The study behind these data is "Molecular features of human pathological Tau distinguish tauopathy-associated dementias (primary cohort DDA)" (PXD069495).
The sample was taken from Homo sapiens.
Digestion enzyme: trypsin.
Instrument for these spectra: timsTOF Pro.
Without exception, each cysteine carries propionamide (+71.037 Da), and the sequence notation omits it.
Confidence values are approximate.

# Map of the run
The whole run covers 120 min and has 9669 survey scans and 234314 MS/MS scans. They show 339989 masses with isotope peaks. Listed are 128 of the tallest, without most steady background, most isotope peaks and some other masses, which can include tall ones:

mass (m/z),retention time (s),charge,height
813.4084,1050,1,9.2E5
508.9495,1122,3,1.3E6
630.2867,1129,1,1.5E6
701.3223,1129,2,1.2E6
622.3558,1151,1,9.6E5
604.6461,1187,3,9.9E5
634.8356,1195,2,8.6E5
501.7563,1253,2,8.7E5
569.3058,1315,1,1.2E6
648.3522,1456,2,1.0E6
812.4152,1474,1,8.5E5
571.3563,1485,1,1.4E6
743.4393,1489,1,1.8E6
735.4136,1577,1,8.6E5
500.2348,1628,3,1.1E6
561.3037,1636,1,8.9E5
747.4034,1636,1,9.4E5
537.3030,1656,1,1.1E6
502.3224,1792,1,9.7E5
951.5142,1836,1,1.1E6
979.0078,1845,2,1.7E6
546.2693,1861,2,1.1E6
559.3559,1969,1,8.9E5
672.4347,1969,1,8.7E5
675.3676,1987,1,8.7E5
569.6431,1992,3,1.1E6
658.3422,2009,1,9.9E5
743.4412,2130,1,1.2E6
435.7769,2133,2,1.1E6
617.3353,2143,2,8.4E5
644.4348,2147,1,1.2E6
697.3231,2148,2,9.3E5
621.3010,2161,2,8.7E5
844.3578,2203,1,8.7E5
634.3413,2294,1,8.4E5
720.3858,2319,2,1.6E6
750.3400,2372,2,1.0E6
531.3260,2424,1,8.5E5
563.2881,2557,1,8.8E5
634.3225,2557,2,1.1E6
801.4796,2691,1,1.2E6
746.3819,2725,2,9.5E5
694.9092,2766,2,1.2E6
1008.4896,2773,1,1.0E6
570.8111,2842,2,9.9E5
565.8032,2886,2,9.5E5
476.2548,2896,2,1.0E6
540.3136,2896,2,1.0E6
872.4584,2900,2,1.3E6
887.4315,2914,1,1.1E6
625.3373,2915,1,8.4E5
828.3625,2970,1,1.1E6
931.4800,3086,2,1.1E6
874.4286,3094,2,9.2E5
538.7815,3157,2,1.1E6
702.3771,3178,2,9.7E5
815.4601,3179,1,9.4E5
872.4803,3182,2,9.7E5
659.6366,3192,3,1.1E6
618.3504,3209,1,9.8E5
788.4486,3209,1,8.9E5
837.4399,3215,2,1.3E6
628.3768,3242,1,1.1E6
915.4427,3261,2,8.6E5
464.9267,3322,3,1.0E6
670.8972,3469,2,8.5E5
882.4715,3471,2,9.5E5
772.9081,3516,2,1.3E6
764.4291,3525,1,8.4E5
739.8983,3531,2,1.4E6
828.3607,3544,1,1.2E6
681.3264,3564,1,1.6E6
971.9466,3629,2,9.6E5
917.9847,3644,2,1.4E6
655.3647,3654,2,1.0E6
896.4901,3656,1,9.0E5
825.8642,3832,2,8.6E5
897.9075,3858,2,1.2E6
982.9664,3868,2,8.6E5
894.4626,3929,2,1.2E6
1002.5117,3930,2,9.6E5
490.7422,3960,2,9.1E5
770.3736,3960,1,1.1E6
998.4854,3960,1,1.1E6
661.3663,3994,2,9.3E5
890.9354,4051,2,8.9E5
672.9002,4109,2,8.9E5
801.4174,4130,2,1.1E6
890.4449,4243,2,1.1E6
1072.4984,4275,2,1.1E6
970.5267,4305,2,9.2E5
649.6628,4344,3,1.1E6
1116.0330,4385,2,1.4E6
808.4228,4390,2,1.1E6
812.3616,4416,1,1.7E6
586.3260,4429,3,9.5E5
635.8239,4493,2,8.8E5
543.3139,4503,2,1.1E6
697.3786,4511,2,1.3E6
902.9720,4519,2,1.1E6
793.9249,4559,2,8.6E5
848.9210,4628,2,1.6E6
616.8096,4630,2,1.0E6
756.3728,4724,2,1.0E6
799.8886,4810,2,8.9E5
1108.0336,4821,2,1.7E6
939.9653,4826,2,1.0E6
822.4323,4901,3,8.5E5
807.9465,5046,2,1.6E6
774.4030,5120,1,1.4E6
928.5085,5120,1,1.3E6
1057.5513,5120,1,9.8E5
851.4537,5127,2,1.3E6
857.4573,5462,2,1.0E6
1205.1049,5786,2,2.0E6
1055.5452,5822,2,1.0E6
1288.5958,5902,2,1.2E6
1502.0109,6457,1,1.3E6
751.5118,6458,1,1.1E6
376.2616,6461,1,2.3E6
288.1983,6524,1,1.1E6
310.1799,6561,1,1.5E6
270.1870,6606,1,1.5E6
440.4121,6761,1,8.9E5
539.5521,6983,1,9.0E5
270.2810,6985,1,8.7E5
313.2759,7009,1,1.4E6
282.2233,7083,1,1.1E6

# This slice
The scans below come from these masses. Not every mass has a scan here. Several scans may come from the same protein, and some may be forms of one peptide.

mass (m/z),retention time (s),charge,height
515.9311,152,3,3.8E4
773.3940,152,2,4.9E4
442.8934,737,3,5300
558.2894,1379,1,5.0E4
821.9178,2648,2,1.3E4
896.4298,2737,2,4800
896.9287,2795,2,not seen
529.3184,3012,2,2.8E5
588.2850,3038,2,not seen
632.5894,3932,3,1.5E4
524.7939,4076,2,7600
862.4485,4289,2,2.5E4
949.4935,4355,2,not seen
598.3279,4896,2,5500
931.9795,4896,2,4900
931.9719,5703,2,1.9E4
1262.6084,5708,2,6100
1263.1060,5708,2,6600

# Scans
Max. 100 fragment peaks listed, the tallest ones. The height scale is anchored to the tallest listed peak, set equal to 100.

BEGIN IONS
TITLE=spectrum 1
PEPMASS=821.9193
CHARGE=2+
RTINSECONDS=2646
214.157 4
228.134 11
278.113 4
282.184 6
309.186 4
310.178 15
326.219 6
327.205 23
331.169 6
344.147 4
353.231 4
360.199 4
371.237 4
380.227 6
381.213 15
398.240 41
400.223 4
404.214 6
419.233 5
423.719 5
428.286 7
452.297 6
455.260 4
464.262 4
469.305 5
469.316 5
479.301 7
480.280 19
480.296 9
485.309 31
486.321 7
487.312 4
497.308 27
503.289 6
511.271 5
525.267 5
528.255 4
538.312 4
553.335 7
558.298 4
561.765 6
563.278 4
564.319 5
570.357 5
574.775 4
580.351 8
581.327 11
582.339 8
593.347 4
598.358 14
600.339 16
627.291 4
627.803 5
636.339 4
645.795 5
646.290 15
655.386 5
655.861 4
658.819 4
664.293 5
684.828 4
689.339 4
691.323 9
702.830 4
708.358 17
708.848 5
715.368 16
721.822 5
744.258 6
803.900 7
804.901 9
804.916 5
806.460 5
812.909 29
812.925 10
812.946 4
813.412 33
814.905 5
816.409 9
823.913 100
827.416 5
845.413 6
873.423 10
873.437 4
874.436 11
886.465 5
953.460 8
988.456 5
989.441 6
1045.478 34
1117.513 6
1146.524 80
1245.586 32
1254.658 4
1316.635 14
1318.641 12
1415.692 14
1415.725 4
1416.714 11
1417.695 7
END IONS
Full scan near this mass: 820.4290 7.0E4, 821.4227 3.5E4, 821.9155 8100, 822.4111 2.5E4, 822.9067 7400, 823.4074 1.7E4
Candidate: QVVAVTGDGTN(deam)DGPALK 99%
From: Plasma membrane calcium-transporting ATPase 4 (ATP2B4, P23634) (or a close relative)
Fragment ions: b2 (228.134); internal PAL (282.184); b3-H2O (309.186); b3-NH3 (310.178); b3 (327.205); b4-H2O (380.227); b4-NH3 (381.213); b4 (398.240); y4 (428.286); a5 (469.316); b5-H2O (479.301); b5-NH3 (480.280); y5 (485.309); b5 (497.308); a6 (570.357); b6-H2O (580.351); b6-NH3 (581.327); b6 (598.358); y6 (600.339); b7 (655.386); y14^2+ (658.819); y15^2+ (708.358); y7 (715.368); precursor-H2O^2+ (812.909); precursor-NH3^2+ (813.412); y8 (816.409); b9 (827.416); y9 (873.437); y10 (988.456); y11 (1045.478); y12 (1146.524); y13 (1245.586); y14 (1316.635); y15 (1415.692)

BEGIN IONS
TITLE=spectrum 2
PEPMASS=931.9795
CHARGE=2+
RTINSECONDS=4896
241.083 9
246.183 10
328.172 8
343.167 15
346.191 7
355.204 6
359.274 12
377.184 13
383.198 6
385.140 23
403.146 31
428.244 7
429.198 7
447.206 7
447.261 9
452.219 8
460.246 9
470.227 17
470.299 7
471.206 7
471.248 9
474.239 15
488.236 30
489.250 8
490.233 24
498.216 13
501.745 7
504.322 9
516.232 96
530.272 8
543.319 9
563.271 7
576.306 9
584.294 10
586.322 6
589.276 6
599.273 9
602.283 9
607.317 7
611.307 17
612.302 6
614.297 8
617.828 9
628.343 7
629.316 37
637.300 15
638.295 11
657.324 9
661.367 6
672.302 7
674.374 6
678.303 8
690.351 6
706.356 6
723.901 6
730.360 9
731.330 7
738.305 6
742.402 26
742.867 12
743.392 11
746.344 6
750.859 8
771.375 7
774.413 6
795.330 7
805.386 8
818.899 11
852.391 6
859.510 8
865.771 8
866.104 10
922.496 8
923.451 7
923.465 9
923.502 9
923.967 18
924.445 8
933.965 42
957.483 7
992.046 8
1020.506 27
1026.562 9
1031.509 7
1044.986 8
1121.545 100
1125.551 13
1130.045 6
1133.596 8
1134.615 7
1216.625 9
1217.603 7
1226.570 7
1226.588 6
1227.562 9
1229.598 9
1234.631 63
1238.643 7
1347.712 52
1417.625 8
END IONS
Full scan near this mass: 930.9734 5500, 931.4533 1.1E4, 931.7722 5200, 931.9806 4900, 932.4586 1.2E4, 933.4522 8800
Candidate: EASDIILTD(-h2o)DNFTSIVK 40% / EASDIILTDDNFT(-h2o)SIVK 20% / EASDIILTDDNFTS(-h2o)IVK 15% / EASDIILTDD(-h2o)NFTSIVK 10%
From: Plasma membrane calcium-transporting ATPase 4 (ATP2B4, P23634) (or a close relative)
Fragment ions under the best match: y2 (246.183); b4-H2O (385.140); b4 (403.146); a5 (488.236); b5-H2O (498.216); y9-H2O^2+ (501.745); b5 (516.232); b6-H2O (611.307); y11^2+ (617.828); b6 (629.316); y12^2+ (674.374); b7 (742.402); y8 (923.465); y9 (1020.506); y10 (1121.545); y11-H2O (1216.625); y11-NH3 (1217.603); y11 (1234.631); y12 (1347.712); b13 (1417.625)

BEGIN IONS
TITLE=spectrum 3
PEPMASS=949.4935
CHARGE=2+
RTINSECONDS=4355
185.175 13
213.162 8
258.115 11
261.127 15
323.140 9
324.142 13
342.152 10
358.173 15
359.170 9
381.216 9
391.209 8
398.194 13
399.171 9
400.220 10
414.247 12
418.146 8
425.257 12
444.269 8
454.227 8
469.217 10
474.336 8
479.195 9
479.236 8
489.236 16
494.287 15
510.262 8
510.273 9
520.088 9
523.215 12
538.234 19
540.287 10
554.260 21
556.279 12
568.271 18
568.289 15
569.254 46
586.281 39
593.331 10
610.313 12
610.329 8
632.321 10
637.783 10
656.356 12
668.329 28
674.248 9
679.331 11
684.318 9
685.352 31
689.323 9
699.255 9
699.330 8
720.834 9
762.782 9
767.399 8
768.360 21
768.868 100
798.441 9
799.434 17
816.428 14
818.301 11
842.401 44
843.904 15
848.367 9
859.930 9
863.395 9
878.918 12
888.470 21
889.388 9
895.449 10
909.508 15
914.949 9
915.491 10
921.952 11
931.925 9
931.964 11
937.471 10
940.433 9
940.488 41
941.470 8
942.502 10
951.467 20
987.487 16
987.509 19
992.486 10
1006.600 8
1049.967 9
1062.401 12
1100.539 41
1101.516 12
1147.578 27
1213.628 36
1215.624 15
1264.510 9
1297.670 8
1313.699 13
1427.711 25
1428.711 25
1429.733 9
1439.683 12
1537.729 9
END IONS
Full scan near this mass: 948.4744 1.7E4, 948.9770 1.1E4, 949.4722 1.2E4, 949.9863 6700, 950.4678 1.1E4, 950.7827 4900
Candidate: QTQIDVINTFQTGASFK 80%
From: Plasma membrane calcium-transporting ATPase 4 (ATP2B4, P23634), if the peptide is right
Fragment ions: b3 (358.173); y3 (381.216); b4-NH3 (454.227); b5-H2O (568.271); b5-NH3 (569.254); b5 (586.281); y6 (610.313); b6-NH3 (668.329); b6 (685.352); b7 (798.441); b8-NH3 (895.449); precursor-H2O^2+ (940.488); y10 (1100.539); y11 (1213.628); y13 (1427.711); b13-H2O (1428.711)

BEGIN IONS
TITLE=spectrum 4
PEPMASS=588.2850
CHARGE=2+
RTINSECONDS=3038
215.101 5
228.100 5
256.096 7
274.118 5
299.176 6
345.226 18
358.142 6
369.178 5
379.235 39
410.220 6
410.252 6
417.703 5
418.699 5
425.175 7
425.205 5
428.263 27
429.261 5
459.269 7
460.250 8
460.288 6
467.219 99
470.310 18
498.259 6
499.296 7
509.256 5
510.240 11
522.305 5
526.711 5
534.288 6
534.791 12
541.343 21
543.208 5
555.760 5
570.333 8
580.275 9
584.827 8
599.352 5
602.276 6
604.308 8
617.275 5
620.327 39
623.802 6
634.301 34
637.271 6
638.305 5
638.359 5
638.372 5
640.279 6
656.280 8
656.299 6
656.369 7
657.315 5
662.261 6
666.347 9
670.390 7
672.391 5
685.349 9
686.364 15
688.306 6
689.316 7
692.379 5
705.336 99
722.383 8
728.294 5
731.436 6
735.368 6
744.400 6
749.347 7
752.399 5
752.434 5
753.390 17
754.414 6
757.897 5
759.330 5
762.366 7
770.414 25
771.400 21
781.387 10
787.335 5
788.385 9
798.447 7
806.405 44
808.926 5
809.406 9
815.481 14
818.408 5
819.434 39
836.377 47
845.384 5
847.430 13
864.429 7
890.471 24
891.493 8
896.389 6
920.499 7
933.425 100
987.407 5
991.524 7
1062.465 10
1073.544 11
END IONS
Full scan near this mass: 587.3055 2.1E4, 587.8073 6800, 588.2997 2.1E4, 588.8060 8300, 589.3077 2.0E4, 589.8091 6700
Candidate: IEPMACDGLR 99%
From: Plasma membrane calcium-transporting ATPase 4 (ATP2B4, P23634) (or a close relative)
Fragment ions: y3 (345.226); internal EPM (358.142); y7^2+ (418.699); y4 (460.250); y8^2+ (467.219); y5-NH3 (617.275); y5 (634.301); y6-NH3 (688.306); y6 (705.336); y7 (836.377); y8 (933.425); y9 (1062.465)

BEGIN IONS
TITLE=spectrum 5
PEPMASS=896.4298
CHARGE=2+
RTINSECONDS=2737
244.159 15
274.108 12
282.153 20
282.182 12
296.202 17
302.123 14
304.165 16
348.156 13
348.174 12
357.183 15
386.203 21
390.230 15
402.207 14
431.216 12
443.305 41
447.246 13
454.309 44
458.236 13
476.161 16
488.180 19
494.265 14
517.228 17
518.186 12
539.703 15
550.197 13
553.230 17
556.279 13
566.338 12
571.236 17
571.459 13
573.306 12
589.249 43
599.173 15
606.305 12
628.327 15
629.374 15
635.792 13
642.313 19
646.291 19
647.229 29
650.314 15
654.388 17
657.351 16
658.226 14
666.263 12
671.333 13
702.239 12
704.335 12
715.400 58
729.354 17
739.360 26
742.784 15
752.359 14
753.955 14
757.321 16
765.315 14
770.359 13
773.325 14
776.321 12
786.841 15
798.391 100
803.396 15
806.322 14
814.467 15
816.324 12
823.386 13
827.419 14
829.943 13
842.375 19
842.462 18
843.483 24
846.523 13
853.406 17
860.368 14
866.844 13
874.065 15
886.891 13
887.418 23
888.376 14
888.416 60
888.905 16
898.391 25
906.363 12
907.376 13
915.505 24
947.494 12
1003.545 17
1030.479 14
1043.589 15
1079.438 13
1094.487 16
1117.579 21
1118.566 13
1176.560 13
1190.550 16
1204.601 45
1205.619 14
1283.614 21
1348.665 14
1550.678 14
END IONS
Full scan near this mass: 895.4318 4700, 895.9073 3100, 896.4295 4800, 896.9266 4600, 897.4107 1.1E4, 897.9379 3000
Candidate: TSNGDLSDSTVSADPVVK 90%
From: WASH complex subunit 4 (WASHC4, Q2M389)
Fragment ions: b6-NH3 (571.236); y7 (715.400); y8 (814.467); precursor-H2O^2+ (887.418); y9 (915.505); y11 (1117.579); y12 (1204.601)

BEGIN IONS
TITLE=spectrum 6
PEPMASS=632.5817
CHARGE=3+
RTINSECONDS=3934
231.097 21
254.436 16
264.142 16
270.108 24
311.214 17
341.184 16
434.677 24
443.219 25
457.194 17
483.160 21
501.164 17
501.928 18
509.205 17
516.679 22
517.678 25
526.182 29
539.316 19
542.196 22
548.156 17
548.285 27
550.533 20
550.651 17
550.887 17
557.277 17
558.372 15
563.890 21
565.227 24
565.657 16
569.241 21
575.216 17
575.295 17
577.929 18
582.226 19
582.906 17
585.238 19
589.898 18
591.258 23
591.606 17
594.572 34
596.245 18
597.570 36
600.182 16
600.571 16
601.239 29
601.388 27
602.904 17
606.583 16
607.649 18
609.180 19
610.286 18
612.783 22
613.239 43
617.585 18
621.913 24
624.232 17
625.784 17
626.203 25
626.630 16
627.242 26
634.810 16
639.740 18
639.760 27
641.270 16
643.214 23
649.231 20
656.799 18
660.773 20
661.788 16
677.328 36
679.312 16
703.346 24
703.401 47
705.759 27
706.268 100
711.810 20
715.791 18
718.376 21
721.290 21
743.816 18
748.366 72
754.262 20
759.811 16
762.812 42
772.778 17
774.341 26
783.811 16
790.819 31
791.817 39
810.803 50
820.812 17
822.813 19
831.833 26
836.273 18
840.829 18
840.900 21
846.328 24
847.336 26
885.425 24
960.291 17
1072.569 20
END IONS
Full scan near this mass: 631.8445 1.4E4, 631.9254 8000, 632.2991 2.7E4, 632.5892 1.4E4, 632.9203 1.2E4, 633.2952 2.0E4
Candidate: DAEGLDEIDHAEMELR with an iron(III) ion in place of three protons (+52.911 Da) (unlocalised) 40%
From: Plasma membrane calcium-transporting ATPase 4 (ATP2B4, P23634), if the peptide is right
Fragment ions: y7^2+ (443.219); y4 (548.285); y9^2+ (557.277); b6 (601.239); y10-NH3^2+ (639.740); y5 (677.328); y11^2+ (705.759); y6 (748.366); y13^2+ (790.819); y14-H2O^2+ (846.328); y7 (885.425)

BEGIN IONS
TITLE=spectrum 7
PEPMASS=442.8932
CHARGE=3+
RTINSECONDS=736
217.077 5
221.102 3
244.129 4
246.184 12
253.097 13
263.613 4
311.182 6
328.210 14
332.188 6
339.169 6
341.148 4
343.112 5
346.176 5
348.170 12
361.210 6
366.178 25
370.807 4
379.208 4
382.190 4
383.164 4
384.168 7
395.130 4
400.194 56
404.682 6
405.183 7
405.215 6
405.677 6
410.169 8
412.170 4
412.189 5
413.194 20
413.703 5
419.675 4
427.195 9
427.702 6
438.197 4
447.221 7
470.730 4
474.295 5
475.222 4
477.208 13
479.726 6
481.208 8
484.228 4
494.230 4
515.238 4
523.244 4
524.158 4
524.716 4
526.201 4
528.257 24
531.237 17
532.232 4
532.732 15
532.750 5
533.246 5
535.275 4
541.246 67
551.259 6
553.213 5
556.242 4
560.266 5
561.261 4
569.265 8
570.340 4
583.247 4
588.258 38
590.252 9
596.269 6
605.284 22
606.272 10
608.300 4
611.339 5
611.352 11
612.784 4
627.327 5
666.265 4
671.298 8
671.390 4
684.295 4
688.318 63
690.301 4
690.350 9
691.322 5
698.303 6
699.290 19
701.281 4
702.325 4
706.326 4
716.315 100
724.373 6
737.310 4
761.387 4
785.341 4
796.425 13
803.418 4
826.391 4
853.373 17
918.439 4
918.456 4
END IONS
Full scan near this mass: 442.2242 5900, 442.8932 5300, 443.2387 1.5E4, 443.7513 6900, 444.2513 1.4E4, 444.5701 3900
Candidate: RQN(deam)MGQHLDVK 80% / RQ(deam)NMGQHLDVK 20%
From: Plasma membrane calcium-transporting ATPase 4 (ATP2B4, P23634)
Fragment ions under the best match: y2 (246.184); y9^3+ (348.170); y3 (361.210); internal HLD (366.178); internal QHL (379.208); b3-H2O (382.190); b3-NH3 (383.164); b3 (400.194); b7^2+ (427.195); y4 (474.295); b8-NH3^2+ (475.222); b4 (531.237); b9-H2O^2+ (532.232); b9-NH3^2+ (532.732); b9^2+ (541.246); a5 (560.266); b5 (588.258); y5 (611.352); a6 (688.318); b6-H2O (698.303); b6-NH3 (699.290); b6 (716.315); y7 (796.425); b7 (853.373)

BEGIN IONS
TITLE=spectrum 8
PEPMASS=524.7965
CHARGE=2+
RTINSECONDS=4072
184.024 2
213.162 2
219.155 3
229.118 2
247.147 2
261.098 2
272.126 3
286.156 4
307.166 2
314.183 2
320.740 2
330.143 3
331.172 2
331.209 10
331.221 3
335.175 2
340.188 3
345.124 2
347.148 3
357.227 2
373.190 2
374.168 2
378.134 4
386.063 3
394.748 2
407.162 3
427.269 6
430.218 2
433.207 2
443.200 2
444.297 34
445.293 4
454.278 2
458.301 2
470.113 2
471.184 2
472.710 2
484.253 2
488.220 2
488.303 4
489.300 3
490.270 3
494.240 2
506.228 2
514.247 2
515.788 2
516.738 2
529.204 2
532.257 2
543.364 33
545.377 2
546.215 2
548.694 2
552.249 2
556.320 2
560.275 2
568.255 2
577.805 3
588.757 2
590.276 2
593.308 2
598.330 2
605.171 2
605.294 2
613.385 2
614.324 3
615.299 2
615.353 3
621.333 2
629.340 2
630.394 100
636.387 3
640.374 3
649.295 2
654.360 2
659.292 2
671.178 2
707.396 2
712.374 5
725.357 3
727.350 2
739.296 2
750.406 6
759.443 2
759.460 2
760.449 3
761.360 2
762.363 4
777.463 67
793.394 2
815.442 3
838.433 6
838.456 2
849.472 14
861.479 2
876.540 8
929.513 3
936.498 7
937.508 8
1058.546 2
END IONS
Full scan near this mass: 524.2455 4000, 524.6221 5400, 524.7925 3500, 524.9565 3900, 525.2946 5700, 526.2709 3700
Candidate: GDVFSVIGVR 99%
From: PRKCA-binding protein (PICK1, Q9NRD5)
Fragment ions: internal VI (213.162); internal VF (247.147); b3 (272.126); y3-NH3 (314.183); y3 (331.209); y4-NH3 (427.269); y4 (444.297); b5-H2O (488.220); b5 (506.228); precursor-H2O^2+ (515.788); y5 (543.364); b6 (605.294); y6 (630.394); y7-H2O (759.460); y7-NH3 (760.449); y7 (777.463); y8 (876.540)

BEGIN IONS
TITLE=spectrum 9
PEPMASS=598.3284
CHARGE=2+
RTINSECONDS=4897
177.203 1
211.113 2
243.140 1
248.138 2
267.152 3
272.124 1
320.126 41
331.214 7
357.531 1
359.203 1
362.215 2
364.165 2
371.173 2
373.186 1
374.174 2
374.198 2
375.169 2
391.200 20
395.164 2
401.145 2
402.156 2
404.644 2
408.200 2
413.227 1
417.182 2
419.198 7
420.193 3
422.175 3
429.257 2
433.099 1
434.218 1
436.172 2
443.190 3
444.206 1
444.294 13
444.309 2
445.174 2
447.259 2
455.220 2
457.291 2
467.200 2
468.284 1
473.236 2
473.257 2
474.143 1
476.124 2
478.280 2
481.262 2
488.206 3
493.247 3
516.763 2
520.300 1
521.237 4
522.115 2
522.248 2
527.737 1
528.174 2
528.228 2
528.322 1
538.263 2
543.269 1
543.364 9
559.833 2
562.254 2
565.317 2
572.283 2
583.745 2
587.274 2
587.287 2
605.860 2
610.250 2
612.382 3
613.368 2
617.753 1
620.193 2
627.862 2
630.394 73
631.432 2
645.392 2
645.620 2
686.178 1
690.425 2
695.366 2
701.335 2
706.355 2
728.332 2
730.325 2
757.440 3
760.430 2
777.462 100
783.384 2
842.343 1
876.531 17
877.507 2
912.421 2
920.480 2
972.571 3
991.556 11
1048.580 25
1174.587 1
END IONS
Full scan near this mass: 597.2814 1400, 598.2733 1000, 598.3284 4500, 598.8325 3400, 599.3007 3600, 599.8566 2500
Against scan 8, the neutral mass is about 147.06 Da heavier. Recurring here: scan 8's y3, y4, y5, y6, y7 and y8. Shifted by that mass: that scan's b3 to 419.198 (b4 here).
Candidate: FGDVFSVIGVR 99%
From: PRKCA-binding protein (PICK1, Q9NRD5)
Fragment ions: internal GDV (272.124); b3 (320.126); y3 (331.214); a4 (391.200); b4 (419.198); y4 (444.294); internal FSVI (447.259); y5 (543.364); y6-H2O (612.382); y6-NH3 (613.368); y6 (630.394); y7-NH3 (760.430); y7 (777.462); y8 (876.531); y9 (991.556); y10 (1048.580)

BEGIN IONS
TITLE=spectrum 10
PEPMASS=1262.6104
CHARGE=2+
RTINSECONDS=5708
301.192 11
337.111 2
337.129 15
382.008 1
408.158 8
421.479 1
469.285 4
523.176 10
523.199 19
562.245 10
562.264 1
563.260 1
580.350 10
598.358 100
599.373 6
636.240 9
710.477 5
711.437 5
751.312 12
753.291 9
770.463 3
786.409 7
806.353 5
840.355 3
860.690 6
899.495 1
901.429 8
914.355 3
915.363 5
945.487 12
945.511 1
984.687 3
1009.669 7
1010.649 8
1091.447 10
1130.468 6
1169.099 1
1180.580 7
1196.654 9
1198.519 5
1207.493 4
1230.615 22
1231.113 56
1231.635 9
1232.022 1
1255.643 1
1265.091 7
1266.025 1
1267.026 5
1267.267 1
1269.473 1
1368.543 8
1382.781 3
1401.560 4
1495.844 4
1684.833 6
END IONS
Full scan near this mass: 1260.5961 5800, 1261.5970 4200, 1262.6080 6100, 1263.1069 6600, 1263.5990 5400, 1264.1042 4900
Candidate: (ac)-M(ox)FADLDYDIEEDKLGIPTVPGK 90%
From: PRKCA-binding protein (PICK1, Q9NRD5)
Fragment ions: y3 (301.192); b3 (408.158); b4 (523.176); y6-H2O (580.350); y6 (598.358); y7 (711.437); b7 (914.355); precursor-CH4SO^2+ (1230.615); precursor-CH4SO^2+ iso1 (1231.113); y14 (1495.844)

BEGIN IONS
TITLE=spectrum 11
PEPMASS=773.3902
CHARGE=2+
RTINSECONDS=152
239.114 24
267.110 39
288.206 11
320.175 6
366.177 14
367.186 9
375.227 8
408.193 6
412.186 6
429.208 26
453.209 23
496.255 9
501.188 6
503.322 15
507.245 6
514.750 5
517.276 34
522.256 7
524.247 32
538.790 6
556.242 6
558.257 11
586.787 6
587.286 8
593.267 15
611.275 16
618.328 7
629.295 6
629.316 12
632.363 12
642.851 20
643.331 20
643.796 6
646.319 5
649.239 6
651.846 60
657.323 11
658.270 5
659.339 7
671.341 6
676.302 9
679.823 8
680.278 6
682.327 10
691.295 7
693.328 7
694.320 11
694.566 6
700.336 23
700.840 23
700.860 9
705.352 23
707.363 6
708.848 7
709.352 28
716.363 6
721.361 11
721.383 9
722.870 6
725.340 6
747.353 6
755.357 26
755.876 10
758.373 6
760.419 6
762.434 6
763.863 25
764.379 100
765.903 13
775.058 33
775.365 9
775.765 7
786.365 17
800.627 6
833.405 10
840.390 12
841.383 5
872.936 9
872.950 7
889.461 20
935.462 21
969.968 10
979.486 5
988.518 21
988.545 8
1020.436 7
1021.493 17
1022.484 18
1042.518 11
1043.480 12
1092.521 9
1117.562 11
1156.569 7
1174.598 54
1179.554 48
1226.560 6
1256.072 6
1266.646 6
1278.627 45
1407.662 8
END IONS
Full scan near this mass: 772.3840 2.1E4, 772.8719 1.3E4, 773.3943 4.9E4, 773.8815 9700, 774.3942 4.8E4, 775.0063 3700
Candidate: NEKGEVEQEKLDK 99%
From: Plasma membrane calcium-transporting ATPase 4 (ATP2B4, P23634)
Fragment ions: y3 (375.227); b4-NH3 (412.186); b4 (429.208); y4 (503.322); b5 (558.257); y5 (632.363); y11-H2O^2+ (642.851); y11-NH3^2+ (643.331); y11^2+ (651.846); b6 (657.323); b12^2+ (700.336); b12^2+ iso1 (700.840); y12-H2O^2+ (707.363); y12^2+ (716.363); a7 (758.373); y6 (760.419); precursor-H2O^2+ (764.379); b7 (786.365); y7 (889.461); y8 (988.518); b9 (1043.480); y9 (1117.562); y10-H2O (1156.569); y10 (1174.598); b11-H2O (1266.646)
Likely interfering peptide: HEVSASTQSTPASSR [z=2] - b2 (267.110); b3 (366.177); b4 (453.209); y5 (517.276); b5 (524.247); b6 (611.275); y7 (705.352); b8 (840.390); y10 (1021.493); y11 (1092.521); y12 (1179.554); y13 (1278.627); y14 (1407.662)

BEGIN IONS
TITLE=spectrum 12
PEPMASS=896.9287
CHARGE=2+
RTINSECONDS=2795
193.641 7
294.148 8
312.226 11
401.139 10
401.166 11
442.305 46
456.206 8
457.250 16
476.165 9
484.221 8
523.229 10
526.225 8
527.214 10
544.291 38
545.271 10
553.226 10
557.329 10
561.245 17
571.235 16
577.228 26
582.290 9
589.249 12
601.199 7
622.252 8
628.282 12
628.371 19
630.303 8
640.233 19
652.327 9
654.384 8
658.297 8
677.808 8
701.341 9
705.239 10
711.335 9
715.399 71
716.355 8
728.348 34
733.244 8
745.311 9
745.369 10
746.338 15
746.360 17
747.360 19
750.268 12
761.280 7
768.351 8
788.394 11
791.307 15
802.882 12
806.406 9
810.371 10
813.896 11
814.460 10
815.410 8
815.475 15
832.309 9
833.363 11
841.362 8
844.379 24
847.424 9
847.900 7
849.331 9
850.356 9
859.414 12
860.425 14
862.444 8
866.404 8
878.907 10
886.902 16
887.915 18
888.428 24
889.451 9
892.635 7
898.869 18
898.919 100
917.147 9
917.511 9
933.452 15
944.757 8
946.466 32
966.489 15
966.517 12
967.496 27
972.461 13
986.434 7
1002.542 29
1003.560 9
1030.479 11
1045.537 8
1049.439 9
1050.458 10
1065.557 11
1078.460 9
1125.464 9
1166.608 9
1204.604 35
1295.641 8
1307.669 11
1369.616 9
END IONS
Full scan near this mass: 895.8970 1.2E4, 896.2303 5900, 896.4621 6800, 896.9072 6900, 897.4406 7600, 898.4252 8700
Against scan 5, the neutral mass is about 1.00 Da heavier. The peaks in common include that scan's y7, y8 and y12.
Candidate: TSN(deam)GDLSDSTVSADPVVK 95%
From: WASH complex subunit 4 (WASHC4, Q2M389)
Fragment ions: internal N(deam)GDL (401.166); y4 (442.305); b5 (476.165); y5 (557.329); b6-H2O (571.235); b6 (589.249); y6 (628.371); y7 (715.399); y15^2+ (745.369); b8 (791.307); y16^2+ (802.882); y8 (814.460); precursor-H2O^2+ (887.915); precursor-NH3^2+ (888.428); y10 (1002.542); a11 (1050.458); b11 (1078.460); y12 (1204.604)

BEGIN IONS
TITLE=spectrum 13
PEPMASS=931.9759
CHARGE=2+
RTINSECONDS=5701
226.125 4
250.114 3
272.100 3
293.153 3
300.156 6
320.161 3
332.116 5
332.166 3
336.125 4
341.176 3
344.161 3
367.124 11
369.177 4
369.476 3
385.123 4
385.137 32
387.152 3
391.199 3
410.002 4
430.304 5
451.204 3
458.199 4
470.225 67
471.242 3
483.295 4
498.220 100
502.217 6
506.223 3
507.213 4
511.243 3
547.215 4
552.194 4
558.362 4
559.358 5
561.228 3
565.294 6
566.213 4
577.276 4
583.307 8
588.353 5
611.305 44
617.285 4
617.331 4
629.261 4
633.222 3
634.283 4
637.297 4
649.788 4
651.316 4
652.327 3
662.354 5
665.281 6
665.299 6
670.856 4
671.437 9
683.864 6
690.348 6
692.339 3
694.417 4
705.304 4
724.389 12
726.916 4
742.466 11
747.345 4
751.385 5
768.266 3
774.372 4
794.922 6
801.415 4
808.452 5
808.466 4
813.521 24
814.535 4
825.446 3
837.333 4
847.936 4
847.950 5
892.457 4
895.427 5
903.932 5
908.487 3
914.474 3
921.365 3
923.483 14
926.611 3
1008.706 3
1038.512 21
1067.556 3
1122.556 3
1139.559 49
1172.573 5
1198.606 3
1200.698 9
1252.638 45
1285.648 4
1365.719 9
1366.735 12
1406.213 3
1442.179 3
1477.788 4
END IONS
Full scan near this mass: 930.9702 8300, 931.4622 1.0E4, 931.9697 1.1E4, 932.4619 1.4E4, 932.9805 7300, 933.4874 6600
Candidate: (pyro)-EASDIILTDDNFTSIVK 75%
From: Plasma membrane calcium-transporting ATPase 4 (ATP2B4, P23634) (or a close relative), if the peptide is right
Fragment ions: b4-H2O (367.124); b4 (385.137); a5 (470.225); b5 (498.220); y9-NH3^2+ (511.243); a6 (583.307); b6 (611.305); y6 (694.417); b7 (724.389); y7 (808.452); b8 (825.446); y8 (923.483); y9 (1038.512); y10 (1139.559); y11 (1252.638); y12 (1365.719)

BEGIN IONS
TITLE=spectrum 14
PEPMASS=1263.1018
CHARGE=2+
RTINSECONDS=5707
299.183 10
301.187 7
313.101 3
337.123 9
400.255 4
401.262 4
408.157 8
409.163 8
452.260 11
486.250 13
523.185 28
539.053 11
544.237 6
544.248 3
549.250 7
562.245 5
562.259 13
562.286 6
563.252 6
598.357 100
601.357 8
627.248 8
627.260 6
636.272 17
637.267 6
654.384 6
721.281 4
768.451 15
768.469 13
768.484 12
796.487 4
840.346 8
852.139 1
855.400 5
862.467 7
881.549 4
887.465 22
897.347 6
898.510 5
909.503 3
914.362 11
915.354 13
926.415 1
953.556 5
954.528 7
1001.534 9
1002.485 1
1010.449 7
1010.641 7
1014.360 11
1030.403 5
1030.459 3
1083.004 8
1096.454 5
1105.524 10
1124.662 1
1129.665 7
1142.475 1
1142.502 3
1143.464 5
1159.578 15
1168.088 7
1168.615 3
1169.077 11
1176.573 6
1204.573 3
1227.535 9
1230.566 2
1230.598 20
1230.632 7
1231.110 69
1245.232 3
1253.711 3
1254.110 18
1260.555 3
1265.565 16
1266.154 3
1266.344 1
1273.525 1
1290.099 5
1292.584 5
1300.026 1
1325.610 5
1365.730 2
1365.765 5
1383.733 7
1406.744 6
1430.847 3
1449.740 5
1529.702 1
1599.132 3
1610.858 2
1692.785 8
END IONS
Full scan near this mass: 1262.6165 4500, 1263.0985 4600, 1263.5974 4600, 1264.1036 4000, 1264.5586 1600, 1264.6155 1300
Against scan 10, this peptide measures about 0.98 Da heavier. Recurring here: that scan's y3 and y6. Moved by the same mass: scan 10's b7 to 915.354.
Candidate: (carb)-M(ox)FADLDYDIEEDKLGIPTVPGK 90%
From: PRKCA-binding protein (PICK1, Q9NRD5)
Fragment ions: y3 (301.187); y4 (400.255); y6 (598.357); b5 (637.267); y8 (768.469); y9 (881.549); y16^2+ (887.465); b7-H2O (897.347); b7 (915.354); y18^2+ (1001.534); y11 (1124.662); b9 (1143.464); y21-NH3^2+ (1159.578); y21^2+ (1168.088); precursor-CH4SO^2+ (1231.110); y12 (1253.711); precursor-H2O^2+ (1254.110); y13-NH3 (1365.730); y15 (1610.858)

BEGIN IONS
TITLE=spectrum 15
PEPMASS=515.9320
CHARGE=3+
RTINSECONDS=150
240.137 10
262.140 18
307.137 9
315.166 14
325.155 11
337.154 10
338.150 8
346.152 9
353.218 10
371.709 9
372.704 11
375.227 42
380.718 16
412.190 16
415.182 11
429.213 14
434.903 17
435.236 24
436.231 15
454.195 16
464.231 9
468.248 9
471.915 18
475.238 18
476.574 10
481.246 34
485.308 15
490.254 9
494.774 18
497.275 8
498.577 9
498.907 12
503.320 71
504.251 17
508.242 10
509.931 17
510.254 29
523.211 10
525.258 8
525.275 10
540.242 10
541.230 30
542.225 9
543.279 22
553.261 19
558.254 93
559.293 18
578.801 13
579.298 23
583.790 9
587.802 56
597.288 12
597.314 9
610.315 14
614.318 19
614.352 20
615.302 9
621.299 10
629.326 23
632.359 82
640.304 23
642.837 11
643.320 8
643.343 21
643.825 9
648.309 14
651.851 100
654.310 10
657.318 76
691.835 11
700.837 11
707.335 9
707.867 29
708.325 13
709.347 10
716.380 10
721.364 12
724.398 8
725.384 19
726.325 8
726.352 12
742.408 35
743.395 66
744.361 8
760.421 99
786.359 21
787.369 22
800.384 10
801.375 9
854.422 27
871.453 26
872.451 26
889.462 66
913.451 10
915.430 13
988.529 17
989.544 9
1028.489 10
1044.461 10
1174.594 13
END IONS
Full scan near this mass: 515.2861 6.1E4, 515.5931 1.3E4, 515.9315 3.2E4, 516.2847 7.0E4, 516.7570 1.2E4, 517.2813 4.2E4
The same neutral mass as scan 11, in a different charge state and at about the same time. Shared peaks include scan 11's y4, y5, y6, y7, y8, y10, y11^2+ and y12^2+.
Candidate: NEKGEVEQEKLDK 99%
From: Plasma membrane calcium-transporting ATPase 4 (ATP2B4, P23634)
Fragment ions: y2 (262.140); internal EKG (315.166); y6-H2O^2+ (371.709); y3 (375.227); y6^2+ (380.718); b4-NH3 (412.190); internal GEVE (415.182); b4 (429.213); y11^3+ (434.903); y11^3+ iso1 (435.236); y7-H2O^2+ (436.231); y4-H2O (485.308); y8^2+ (494.774); y4 (503.320); precursor-H2O^3+ (509.931); precursor-NH3^3+ (510.254); b5-H2O (540.242); b5-NH3 (541.230); b5 (558.254); y9^2+ (559.293); y10-H2O^2+ (578.801); y10-NH3^2+ (579.298); y10^2+ (587.802); y5-H2O (614.352); a6 (629.326); y5 (632.359); b6-NH3 (640.304); b11^2+ (642.837); y11-NH3^2+ (643.343); y11^2+ (651.851); b6 (657.318); b12-NH3^2+ (691.835); y12-NH3^2+ (707.867); y12^2+ (716.380); y6-H2O (742.408); y6-NH3 (743.395); y6 (760.421); b7 (786.359); b7 iso1 (787.369); y7-H2O (871.453); y7-NH3 (872.451); y7 (889.462); y8 (988.529); y10 (1174.594)

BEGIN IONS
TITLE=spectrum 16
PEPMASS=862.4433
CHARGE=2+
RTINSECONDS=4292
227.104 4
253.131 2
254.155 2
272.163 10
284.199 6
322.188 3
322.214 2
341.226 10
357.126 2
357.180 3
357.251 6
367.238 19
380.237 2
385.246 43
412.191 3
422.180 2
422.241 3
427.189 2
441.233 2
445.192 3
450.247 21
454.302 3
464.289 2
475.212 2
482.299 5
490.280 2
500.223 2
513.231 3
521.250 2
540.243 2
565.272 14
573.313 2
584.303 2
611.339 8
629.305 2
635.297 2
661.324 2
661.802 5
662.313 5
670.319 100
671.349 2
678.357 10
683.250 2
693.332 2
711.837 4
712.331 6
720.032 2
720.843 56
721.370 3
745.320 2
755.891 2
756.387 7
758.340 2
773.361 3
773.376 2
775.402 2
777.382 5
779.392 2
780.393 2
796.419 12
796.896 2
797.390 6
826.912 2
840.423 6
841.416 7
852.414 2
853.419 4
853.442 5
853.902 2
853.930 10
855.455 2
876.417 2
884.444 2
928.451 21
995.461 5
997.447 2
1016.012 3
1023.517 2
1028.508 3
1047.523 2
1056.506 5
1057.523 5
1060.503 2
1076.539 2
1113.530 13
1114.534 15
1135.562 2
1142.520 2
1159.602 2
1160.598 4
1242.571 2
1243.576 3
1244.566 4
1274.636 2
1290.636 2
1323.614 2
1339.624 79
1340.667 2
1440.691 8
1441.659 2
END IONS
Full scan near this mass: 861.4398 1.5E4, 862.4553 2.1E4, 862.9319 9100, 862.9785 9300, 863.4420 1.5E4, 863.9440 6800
Candidate: none found

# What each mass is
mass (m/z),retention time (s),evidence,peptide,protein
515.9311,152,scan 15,NEKGEVEQEKLDK,ATP2B4
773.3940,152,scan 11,NEKGEVEQEKLDK,ATP2B4
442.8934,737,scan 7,RQN(deam)MGQHLDVK (site uncertain),ATP2B4
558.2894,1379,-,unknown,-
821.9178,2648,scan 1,QVVAVTGDGTN(deam)DGPALK,ATP2B4 (or a close relative)
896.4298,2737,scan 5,TSNGDLSDSTVSADPVVK,WASHC4
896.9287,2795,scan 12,TSN(deam)GDLSDSTVSADPVVK,WASHC4
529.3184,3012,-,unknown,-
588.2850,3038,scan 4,IEPMACDGLR,ATP2B4 (or a close relative)
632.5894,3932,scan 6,"DAEGLDEIDHAEMELR, carrying an iron(III) ion in place of three protons (+52.911 Da) at an undetermined site (only a guess)","ATP2B4, if the peptide is right"
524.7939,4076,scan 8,GDVFSVIGVR,PICK1
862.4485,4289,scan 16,unknown,-
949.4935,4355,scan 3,QTQIDVINTFQTGASFK (uncertain),"ATP2B4, if the peptide is right"
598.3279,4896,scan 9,FGDVFSVIGVR,PICK1
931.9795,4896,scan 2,EASDIILTD(-h2o)DNFTSIVK (site uncertain),ATP2B4 (or a close relative)
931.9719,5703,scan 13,(pyro)-EASDIILTDDNFTSIVK (uncertain),"ATP2B4 (or a close relative), if the peptide is right"
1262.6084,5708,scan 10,(ac)-M(ox)FADLDYDIEEDKLGIPTVPGK,PICK1
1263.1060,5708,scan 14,(carb)-M(ox)FADLDYDIEEDKLGIPTVPGK,PICK1

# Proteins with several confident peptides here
- Scans 1, 2, 4, 7, 11 and 15: 5 peptides of Plasma membrane calcium-transporting ATPase 4 (ATP2B4, P23634). These scans cover residues 627-636, 733-745, 778-794, 812-828 and 1122-1132 of its 1241 residues. 3 of the peptides could also come from a close relative. Scans 3, 6 and 13 may belong here too.
- Scans 8, 9, 10 and 14: 3 peptides of PRKCA-binding protein (PICK1, Q9NRD5). These scans cover residues 1-22 and 187-197 of its 415 residues.